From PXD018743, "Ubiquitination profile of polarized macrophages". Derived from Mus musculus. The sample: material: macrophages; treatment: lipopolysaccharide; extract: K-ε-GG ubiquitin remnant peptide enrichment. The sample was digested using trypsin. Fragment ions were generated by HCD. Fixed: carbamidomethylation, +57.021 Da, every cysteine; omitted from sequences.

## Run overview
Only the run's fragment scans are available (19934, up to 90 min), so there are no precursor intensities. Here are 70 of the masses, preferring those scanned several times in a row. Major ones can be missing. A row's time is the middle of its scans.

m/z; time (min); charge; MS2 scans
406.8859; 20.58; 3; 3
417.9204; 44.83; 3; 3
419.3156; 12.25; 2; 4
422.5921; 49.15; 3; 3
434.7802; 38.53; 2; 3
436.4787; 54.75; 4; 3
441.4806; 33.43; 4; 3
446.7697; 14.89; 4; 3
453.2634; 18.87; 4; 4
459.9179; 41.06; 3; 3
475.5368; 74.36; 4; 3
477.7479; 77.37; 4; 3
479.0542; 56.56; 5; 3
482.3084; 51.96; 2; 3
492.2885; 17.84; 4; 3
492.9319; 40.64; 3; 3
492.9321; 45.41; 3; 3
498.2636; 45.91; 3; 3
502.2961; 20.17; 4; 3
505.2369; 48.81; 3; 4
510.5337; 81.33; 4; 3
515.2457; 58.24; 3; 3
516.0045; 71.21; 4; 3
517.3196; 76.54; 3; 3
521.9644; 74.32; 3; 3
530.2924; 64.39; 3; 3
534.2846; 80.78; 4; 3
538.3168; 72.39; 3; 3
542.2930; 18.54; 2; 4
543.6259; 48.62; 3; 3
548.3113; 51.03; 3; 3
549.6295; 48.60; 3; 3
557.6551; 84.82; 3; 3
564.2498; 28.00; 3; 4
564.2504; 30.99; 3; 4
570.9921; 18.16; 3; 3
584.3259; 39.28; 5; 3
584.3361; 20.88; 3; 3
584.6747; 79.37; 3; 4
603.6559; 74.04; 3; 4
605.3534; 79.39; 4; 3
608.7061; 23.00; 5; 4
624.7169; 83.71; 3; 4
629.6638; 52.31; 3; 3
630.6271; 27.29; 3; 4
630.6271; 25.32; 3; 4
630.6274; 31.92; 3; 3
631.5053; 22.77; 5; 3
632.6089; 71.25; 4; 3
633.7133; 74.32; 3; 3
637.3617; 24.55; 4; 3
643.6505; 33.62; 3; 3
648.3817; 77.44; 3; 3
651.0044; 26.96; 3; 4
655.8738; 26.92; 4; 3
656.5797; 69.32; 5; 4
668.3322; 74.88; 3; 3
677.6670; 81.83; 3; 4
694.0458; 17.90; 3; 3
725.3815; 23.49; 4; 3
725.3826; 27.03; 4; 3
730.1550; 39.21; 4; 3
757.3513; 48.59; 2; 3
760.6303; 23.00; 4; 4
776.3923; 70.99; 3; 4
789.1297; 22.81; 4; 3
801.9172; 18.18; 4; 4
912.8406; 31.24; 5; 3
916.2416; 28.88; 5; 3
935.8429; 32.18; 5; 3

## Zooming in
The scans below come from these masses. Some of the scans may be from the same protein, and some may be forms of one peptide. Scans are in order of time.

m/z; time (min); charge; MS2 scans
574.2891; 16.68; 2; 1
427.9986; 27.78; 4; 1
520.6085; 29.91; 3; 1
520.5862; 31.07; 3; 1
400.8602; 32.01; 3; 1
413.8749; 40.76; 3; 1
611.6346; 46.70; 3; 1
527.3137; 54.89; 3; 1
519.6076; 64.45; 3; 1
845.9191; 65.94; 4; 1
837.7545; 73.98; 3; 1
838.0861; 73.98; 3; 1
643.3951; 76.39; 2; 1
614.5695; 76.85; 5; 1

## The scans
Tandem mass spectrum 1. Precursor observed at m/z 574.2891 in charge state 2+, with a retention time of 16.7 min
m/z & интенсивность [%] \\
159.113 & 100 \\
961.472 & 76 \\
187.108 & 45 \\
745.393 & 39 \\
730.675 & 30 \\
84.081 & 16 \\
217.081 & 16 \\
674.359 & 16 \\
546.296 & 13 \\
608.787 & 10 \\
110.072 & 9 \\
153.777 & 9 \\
Top hit: SVSEAQEK[+114.0429]R (99%)
Assignments:
mz,ion
159.113,a2
187.108,b2
217.081,int(SE)
546.296,y3
674.359,y4
745.393,y5
961.472,y7

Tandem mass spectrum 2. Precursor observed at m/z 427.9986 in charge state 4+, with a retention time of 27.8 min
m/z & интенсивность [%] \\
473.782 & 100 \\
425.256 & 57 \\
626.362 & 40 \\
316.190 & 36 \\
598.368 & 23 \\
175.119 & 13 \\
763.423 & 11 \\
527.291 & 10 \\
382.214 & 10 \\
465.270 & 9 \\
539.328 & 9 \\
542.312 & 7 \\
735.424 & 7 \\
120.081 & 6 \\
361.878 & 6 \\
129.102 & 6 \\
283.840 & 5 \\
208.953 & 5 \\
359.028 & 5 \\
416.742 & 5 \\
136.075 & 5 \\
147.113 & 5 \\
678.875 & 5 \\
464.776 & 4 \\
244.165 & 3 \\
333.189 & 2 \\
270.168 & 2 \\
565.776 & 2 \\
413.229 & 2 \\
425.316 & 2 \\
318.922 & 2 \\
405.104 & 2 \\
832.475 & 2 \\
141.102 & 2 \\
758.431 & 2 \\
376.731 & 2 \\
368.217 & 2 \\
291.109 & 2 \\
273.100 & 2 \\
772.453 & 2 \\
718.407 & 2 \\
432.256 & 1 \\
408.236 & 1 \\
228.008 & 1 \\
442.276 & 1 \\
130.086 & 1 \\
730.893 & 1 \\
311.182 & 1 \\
Top hit: RPVSSVHPPGRPPAVR (99%)
Assignments:
mz,ion
175.119,y1
270.168,y5 2+
283.840,y8 3+
311.182,int(PGR)
316.190,y9 3+
361.878,y10 3+
368.217,y7-NH3 2+
376.731,y7 2+
382.214,b7 2+
408.236,int(PPGR)
416.742,y8-NH3 2+
425.256,y8 2+
442.276,y4
465.270,y9-NH3 2+
473.782,y9 2+
527.291,b5
539.328,y5
542.312,y10 2+
598.368,a6
626.362,b6
678.875,y13 2+
718.407,b14 2+
735.424,y7-NH3
763.423,b7
832.475,y8-NH3

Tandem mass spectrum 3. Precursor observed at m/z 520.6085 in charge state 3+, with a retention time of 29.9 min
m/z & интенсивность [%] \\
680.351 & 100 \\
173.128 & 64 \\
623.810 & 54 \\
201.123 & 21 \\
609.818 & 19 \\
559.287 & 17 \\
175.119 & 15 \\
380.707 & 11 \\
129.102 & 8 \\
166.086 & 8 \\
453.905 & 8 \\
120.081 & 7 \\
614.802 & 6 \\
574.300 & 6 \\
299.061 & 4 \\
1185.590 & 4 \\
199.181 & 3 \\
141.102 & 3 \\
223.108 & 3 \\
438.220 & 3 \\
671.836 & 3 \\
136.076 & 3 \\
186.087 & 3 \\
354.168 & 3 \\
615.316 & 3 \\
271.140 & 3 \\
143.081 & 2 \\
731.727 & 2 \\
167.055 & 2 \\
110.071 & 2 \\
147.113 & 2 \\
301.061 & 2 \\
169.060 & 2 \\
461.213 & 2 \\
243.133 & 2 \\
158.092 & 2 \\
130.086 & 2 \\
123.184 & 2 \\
Top hit: SLIEK[+114.0429]DVNRTDR (99%)
Assignments:
mz,ion
158.092,y1-NH3
173.128,a2
175.119,y1
201.123,b2
243.133,int(IE)
380.707,y6 2+
438.220,y7 2+
453.905,y10 3+
559.287,y8 2+
614.802,y9-H2O 2+
623.810,y9 2+
671.836,y10-NH3 2+
680.351,y10 2+

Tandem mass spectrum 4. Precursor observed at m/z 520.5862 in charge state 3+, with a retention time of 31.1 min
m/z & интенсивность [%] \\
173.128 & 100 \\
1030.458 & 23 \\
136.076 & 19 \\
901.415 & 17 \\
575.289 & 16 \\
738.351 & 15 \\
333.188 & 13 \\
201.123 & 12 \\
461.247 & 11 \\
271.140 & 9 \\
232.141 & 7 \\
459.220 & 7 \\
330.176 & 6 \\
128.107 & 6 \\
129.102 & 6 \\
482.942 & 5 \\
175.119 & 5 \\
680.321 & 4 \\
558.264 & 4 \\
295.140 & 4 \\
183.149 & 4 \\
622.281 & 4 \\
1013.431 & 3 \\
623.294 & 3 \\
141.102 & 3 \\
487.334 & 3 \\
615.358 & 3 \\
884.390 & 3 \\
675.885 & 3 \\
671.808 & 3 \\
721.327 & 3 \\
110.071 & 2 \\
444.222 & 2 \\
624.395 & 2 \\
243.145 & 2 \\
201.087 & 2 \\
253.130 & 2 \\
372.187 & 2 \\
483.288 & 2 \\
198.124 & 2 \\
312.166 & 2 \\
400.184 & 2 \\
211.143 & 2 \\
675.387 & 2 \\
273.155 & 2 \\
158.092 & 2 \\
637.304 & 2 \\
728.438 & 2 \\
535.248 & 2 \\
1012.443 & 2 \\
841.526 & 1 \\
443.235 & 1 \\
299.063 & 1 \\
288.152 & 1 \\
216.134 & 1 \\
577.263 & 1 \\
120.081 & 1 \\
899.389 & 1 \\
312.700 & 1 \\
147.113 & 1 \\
Top hit: SISK[+114.0429]EYYNQTGR (99%)
Assignments:
mz,ion
136.076,immonium Y
158.092,y1-NH3
173.128,a2
175.119,y1
201.123,b2
232.141,y2
288.152,b3
312.166,int(SK[+114.0429]-H2O)
330.176,int(SK[+114.0429])
333.188,y3
372.187,int(K[+114.0429]E)
443.235,y4-H2O
444.222,y4-NH3
459.220,int(SK[+114.0429]E)
461.247,y4
535.248,int(K[+114.0429]EY)
558.264,y5-NH3
575.289,y5
622.281,int(SK[+114.0429]EY)
671.808,y10-NH3 2+
680.321,y10 2+
721.327,y6-NH3
738.351,y6
884.390,y7-NH3
901.415,y7
1012.443,y8-H2O
1013.431,y8-NH3
1030.458,y8

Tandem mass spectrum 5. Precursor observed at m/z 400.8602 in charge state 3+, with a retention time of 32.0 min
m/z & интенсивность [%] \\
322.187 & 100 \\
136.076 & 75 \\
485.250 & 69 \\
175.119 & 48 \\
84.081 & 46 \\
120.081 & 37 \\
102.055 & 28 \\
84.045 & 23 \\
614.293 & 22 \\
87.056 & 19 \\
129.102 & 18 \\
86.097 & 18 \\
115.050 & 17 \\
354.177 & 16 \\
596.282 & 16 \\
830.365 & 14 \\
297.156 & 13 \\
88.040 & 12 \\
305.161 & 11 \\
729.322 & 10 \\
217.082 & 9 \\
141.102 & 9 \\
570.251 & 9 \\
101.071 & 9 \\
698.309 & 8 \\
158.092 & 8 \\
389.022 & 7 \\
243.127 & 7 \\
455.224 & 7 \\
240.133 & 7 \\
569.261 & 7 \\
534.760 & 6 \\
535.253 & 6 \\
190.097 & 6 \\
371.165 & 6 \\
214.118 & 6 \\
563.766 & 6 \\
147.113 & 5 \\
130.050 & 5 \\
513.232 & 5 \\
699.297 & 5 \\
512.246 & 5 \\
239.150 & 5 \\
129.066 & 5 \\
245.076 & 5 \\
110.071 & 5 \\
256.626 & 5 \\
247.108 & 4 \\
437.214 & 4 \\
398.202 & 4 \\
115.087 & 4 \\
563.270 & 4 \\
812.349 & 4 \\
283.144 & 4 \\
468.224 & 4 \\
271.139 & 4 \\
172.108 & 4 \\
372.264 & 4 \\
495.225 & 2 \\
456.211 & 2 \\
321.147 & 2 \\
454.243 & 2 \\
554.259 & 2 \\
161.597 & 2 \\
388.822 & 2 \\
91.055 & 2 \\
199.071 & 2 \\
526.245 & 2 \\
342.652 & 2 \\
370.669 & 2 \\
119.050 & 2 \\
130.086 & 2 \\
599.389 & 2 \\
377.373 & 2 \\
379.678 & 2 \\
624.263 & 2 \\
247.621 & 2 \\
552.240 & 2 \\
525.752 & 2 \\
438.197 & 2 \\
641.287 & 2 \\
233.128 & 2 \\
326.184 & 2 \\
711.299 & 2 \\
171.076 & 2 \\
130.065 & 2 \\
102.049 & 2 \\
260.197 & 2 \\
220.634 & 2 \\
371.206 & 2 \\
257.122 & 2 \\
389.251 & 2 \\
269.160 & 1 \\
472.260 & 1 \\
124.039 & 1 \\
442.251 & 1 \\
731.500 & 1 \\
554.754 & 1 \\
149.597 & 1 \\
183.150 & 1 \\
Top hit: QK[+114.0429]TDEYFR (99%)
Assignments:
mz,ion
84.045,immonium E-H2O
88.040,immonium D
101.071,a1
102.055,immonium E
120.081,immonium F
136.076,immonium Y
158.092,y1-NH3
161.597,y2 2+
175.119,y1
199.071,int(TD-H2O)
217.082,int(TD)
243.127,y3 2+
245.076,int(DE)
305.161,y2-NH3
322.187,y2
354.177,b2-NH3
371.206,b2
454.243,b3-H2O
455.224,b3-NH3
468.224,y3-NH3
485.250,y3
570.251,b4-NH3
596.282,y4-H2O
614.293,y4
698.309,b5-H2O
699.297,b5-NH3
729.322,y5
812.349,y6-H2O
830.365,y6

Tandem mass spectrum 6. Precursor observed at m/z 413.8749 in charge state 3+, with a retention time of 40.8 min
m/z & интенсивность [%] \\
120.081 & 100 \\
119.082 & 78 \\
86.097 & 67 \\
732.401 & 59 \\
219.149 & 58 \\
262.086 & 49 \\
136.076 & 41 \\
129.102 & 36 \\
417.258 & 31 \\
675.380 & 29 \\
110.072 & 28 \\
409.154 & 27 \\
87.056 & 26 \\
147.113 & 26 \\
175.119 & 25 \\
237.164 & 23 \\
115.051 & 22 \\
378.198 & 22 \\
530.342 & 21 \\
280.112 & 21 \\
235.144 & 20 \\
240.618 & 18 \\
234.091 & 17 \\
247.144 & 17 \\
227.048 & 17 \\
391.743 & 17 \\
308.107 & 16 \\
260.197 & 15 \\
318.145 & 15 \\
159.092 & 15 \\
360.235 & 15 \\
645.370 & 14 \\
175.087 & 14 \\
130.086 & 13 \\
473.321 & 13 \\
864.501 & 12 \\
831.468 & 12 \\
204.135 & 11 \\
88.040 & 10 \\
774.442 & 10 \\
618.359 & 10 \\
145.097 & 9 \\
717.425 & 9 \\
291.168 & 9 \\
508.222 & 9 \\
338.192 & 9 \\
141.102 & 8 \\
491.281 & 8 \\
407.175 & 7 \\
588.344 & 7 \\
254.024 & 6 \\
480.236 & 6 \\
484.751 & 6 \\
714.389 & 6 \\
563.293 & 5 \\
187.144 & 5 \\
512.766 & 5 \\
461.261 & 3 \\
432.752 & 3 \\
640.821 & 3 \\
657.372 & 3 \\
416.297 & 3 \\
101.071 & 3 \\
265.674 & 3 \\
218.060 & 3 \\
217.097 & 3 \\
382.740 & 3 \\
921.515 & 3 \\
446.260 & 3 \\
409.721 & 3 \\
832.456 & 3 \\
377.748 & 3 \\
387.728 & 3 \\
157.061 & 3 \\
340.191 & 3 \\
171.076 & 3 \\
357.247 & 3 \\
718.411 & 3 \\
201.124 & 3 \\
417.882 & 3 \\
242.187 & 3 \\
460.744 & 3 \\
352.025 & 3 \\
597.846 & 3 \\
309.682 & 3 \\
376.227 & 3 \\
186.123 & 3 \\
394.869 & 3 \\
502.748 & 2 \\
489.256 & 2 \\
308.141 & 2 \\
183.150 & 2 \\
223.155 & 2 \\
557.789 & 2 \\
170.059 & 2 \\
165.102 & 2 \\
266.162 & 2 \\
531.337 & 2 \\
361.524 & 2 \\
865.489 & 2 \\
Top hit: TCFVSDLK[+114.0429]R (99%)
Assignments:
mz,ion
86.097,immonium L/I
88.040,immonium D
120.081,immonium F
175.119,y1
234.091,a2
262.086,b2
265.674,y3 2+
407.175,int(CFV)
409.154,b3
417.258,y2
508.222,b4
530.342,y3
645.370,y4
714.389,y5-H2O
732.401,y5
831.468,y6

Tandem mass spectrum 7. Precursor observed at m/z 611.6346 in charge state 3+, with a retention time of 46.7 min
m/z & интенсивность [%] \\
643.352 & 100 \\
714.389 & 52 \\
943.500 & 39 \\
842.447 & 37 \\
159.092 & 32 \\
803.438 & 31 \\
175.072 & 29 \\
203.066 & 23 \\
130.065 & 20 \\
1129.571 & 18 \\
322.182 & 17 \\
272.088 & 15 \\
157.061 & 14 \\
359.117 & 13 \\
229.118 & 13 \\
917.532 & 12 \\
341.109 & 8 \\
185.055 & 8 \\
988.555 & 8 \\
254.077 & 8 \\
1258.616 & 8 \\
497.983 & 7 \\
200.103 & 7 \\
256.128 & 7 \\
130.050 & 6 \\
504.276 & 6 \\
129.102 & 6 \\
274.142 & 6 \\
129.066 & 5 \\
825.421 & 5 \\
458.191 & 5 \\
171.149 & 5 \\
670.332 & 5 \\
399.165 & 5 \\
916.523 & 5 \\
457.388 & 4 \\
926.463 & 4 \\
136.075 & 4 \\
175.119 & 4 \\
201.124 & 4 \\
Top hit: DSSSVVEWTQAPK[+114.0429]ER (90%)
Assignments:
mz,ion
159.092,immonium W
175.072,a2
175.119,y1
185.055,b2-H2O
200.103,int(QA)
201.124,int(VE-CO)
203.066,b2
229.118,int(VE)
272.088,b3-H2O
322.182,y4 2+
359.117,b4-H2O
458.191,b5-H2O
643.352,y4
714.389,y5
825.421,y6-NH3
842.447,y6
926.463,y7-NH3
943.500,y7
1129.571,y8
1258.616,y9

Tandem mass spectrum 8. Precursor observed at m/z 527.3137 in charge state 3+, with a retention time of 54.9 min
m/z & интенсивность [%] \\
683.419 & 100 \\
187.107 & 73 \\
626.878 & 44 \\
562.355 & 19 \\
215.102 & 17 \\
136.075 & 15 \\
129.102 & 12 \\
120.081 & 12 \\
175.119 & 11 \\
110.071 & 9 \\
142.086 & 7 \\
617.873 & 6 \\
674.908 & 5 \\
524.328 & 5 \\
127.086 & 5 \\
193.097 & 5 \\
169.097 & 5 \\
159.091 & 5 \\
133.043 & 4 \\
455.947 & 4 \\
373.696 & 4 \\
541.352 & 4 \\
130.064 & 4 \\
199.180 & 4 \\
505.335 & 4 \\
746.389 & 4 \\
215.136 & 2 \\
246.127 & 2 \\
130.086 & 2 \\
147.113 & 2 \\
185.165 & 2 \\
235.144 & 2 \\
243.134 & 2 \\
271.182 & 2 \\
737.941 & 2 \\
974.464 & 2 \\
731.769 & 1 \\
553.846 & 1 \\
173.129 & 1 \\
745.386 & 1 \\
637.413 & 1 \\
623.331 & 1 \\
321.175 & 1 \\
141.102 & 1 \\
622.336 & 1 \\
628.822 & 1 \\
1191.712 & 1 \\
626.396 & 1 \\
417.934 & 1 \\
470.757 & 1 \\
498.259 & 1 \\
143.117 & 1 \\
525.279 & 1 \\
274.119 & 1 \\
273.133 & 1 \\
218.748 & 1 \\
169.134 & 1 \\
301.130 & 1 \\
Top hit: DVLENK[+114.0429]LLPLRR (99%)
Assignments:
mz,ion
175.119,y1
187.107,a2
215.102,b2
243.134,int(LE)
271.182,y4 2+
455.947,y10 3+
505.335,y7 2+
524.328,y4-NH3
541.352,y4
553.846,y8-NH3 2+
562.355,y8 2+
617.873,y9-H2O 2+
626.878,y9 2+
637.413,y5-NH3
674.908,y10-NH3 2+
683.419,y10 2+

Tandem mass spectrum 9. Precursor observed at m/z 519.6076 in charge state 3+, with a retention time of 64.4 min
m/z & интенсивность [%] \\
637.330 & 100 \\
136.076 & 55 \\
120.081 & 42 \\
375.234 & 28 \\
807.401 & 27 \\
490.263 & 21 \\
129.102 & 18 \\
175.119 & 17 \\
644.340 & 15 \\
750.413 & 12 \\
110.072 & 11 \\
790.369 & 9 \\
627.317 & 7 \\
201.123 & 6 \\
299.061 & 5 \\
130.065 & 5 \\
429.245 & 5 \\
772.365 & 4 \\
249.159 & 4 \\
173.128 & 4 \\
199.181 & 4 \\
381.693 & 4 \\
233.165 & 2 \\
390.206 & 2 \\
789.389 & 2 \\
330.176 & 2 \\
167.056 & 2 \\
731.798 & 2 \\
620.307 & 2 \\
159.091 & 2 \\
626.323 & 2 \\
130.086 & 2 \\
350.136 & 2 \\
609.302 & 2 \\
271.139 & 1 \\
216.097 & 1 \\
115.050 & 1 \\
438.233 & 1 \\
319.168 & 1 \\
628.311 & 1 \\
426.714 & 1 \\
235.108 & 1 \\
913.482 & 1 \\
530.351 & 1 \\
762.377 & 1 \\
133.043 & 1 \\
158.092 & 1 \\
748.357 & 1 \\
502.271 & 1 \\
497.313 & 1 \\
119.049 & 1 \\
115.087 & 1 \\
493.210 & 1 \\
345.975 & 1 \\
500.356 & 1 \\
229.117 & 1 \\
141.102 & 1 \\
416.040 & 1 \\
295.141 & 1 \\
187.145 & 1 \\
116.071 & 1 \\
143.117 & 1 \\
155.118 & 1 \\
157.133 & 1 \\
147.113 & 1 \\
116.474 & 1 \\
Top hit: SK[+114.0429]VTNYIFDSLR (99%)
Assignments:
mz,ion
120.081,immonium F
136.076,immonium Y
158.092,y1-NH3
173.128,int(VT-CO)
175.119,y1
201.123,int(VT)
216.097,int(TN)
319.168,y5 2+
330.176,b2
350.136,int(FDS)
375.234,y3
429.245,b3
490.263,y4
620.307,y5-NH3
626.323,b5-H2O
627.317,b5-NH3
637.330,y5
644.340,b5
750.413,y6
789.389,b6-H2O
790.369,b6-NH3
807.401,b6
913.482,y7

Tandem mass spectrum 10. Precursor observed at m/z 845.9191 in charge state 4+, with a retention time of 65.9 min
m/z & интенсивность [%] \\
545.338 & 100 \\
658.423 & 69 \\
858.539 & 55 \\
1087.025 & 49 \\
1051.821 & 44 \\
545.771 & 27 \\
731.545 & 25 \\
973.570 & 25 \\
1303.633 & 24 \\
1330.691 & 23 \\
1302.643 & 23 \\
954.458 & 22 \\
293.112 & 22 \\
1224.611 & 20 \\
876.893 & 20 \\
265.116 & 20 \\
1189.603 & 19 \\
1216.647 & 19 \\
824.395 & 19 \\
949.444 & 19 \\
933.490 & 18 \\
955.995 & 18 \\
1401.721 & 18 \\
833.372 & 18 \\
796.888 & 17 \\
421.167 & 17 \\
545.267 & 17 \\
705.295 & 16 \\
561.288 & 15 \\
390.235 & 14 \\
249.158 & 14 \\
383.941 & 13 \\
Top hit: IIYEQEGVYIHSSCGK[+114.0429]ANDQDSLISGILR picked at isotope +1 (90%)
Assignments:
mz,ion
265.116,int(YE-CO)
293.112,int(YE)
390.235,b3
421.167,int(YEQ)
545.338,y5
658.423,y6
858.539,y8
954.458,y25 3+
973.570,y9
1051.821,y27 3+
1216.647,y11
1224.611,y21 2+
1302.643,y23 2+
1330.691,y12
1401.721,y13

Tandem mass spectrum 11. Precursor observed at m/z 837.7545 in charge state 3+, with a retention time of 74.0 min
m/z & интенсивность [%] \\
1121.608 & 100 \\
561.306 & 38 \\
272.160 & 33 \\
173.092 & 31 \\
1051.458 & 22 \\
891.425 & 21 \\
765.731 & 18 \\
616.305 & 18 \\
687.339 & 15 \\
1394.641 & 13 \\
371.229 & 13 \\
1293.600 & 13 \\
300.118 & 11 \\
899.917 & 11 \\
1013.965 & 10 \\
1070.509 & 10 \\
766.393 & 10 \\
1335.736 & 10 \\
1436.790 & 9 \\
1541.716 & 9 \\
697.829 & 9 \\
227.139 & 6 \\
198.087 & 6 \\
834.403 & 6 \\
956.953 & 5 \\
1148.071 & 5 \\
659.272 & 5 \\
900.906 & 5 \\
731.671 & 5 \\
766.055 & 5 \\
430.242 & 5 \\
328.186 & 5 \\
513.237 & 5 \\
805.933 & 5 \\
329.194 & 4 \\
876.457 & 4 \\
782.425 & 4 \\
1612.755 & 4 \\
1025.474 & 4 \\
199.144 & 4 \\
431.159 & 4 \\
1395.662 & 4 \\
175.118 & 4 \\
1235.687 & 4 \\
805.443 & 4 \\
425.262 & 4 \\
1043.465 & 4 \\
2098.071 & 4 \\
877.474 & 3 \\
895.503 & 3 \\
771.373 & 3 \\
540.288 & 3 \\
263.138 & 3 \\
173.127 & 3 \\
Top hit: TAVVIDLGEAFTK[+114.0429]CGFAGETGPR picked at isotope +1 (99%)
Assignments:
mz,ion
173.092,b2
175.118,y1
199.144,int(VV)
272.160,b3
328.186,int(VID)
329.194,y3
371.229,b4
430.242,y4
616.305,y6
687.339,y7
697.829,y12 2+
771.373,y13 2+
834.403,y8
891.425,y9
899.917,y16 2+
1013.965,y18 2+
1051.458,y10
1070.509,y19 2+
1293.600,y11
1394.641,y12
1541.716,y13
1612.755,y14

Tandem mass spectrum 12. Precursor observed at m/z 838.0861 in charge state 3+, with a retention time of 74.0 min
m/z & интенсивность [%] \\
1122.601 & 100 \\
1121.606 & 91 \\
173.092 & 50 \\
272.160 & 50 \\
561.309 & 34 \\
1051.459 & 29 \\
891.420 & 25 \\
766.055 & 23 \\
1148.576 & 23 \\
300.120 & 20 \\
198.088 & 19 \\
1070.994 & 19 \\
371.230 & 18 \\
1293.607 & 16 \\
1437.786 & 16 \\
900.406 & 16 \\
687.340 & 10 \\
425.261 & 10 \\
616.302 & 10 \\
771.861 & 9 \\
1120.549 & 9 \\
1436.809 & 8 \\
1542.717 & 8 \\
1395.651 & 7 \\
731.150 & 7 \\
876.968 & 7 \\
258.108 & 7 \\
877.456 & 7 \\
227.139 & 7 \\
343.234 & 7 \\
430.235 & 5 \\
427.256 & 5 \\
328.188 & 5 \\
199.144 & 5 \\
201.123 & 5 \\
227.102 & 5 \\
Top hit: TAVVIDLGEAFTK[+114.0429]CGFAGETGPR picked at isotope +2 (90%)
Assignments:
mz,ion
173.092,b2
258.108,int(GEA)
272.160,b3
328.188,int(VID)
343.234,a4
371.230,b4
427.256,int(VVID)
430.235,y4
616.302,y6
687.340,y7
891.420,y9
1051.459,y10
1293.607,y11

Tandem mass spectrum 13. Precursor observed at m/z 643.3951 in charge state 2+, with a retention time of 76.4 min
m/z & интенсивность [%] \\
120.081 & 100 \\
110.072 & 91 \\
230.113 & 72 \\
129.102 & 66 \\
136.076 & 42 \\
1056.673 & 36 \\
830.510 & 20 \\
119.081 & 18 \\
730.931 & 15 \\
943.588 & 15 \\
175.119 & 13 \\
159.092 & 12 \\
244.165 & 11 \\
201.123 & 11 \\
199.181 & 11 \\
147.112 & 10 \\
Top hit: TQLIQLSTLLR (90%)
Assignments:
mz,ion
175.119,y1
230.113,b2
830.510,y7
943.588,y8
1056.673,y9

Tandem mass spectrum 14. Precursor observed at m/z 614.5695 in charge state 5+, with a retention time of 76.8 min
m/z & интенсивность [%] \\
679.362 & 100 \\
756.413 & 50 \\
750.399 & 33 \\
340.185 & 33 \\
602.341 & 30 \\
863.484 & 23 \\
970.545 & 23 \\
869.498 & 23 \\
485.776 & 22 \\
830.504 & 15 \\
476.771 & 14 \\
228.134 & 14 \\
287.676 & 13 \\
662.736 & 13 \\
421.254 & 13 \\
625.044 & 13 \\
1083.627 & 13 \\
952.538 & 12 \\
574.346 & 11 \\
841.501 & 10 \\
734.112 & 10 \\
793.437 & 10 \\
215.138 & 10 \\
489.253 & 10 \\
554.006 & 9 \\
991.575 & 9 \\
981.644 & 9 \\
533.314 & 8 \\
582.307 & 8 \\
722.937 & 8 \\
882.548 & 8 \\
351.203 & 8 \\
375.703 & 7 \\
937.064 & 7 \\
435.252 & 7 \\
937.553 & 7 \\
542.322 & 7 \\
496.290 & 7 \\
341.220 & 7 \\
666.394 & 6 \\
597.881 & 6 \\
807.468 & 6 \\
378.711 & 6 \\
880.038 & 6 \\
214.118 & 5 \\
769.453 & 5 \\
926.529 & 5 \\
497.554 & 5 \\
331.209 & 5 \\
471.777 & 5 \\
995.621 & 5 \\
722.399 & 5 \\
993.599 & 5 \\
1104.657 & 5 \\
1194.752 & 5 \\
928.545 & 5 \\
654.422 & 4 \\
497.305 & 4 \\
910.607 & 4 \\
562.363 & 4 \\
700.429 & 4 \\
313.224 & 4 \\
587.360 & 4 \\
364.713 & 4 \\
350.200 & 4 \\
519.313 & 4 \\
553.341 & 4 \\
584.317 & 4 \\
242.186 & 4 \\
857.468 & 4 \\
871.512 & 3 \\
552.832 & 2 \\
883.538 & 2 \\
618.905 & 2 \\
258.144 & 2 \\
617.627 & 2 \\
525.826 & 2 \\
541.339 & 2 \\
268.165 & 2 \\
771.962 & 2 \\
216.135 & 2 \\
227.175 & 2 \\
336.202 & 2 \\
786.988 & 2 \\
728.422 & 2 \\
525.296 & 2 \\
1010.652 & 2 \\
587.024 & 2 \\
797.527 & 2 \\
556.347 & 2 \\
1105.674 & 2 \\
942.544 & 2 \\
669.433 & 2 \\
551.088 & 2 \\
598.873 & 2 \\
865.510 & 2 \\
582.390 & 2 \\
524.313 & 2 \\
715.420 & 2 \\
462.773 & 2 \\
Top hit: AFRNIPGITLLNVSKLNILKLAPGGHVGR (99%)
Assignments:
mz,ion
214.118,int(NV)
215.138,int(IT)
216.135,int(SK)
227.175,int(LL)
228.134,int(NI)
242.186,int(KL)
268.165,int(IPG)
313.224,int(KLA)
331.209,y3
340.185,y7 2+
341.220,int(LLN)
350.200,b6 2+
375.703,y8 2+
378.711,b7 2+
435.252,b8 2+
476.771,b9-H2O 2+
485.776,b9 2+
489.253,b4
496.290,y10 2+
533.314,b10-H2O 2+
542.322,b10 2+
552.832,y11 2+
554.006,y16 3+
574.346,a5
582.307,y6
587.024,y17 3+
587.360,y17 3+ M+1
602.341,b5
625.044,y18 3+
662.736,y19 3+
666.394,y13 2+
679.362,y7
700.429,y20 3+
722.937,y14 2+
728.422,a7
734.112,y21 3+
750.399,y8
756.413,b7
786.988,y15 2+
830.504,y16 2+
841.501,a8
863.484,y9
869.498,b8
880.038,y17 2+
928.545,y18-NH3 2+
937.064,y18 2+
942.544,a9
952.538,b9-H2O
970.545,b9
991.575,y10
993.599,y19 2+
1083.627,b10
1104.657,y11

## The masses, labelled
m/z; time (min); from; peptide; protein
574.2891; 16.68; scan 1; SVSEAQEK[+114.0429]R; Tbc1d15
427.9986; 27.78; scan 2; RPVSSVHPPGRPPAVR; Dnm2
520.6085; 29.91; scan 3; SLIEK[+114.0429]DVNRTDR; Tbc1d15
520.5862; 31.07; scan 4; SISK[+114.0429]EYYNQTGR; Actr10
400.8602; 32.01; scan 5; QK[+114.0429]TDEYFR; Tbc1d15
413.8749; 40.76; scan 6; TCFVSDLK[+114.0429]R; Actr10
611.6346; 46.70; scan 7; DSSSVVEWTQAPK[+114.0429]ER; Tbc1d15
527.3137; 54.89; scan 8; DVLENK[+114.0429]LLPLRR; Dnm2 (or a close relative)
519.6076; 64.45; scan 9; SK[+114.0429]VTNYIFDSLR; Tbc1d15
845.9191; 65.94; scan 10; IIYEQEGVYIHSSCGK[+114.0429]ANDQDSLISGILR picked at isotope +1; Tbc1d15
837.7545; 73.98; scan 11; TAVVIDLGEAFTK[+114.0429]CGFAGETGPR picked at isotope +1; Actr10
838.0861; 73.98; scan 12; TAVVIDLGEAFTK[+114.0429]CGFAGETGPR picked at isotope +2; Actr10
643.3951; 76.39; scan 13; TQLIQLSTLLR; Tbc1d15
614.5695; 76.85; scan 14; AFRNIPGITLLNVSKLNILKLAPGGHVGR; Rpl4

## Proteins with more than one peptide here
- Scans 1, 3, 5, 7, 9, 10 and 13: 7 peptides of TBC1 domain family member 15 (Tbc1d15, Q9CXF4). These scans cover residues 11-39, 69-83, 234-245, 361-368, 375-383, 392-403 and 480-490 of its 671 residues.
- Scans 2 and 8: 2 peptides of Dynamin-2 (Dnm2, P39054). These scans cover residues 218-229 and 770-785 of its 870 residues. 1 of the peptides could also come from a close relative.
- Scans 4, 6, 11 and 12: 3 peptides of Actin-related protein 10 (Actr10, Q9QZB7). These scans cover residues 14-36, 214-222 and 372-383 of its 417 residues.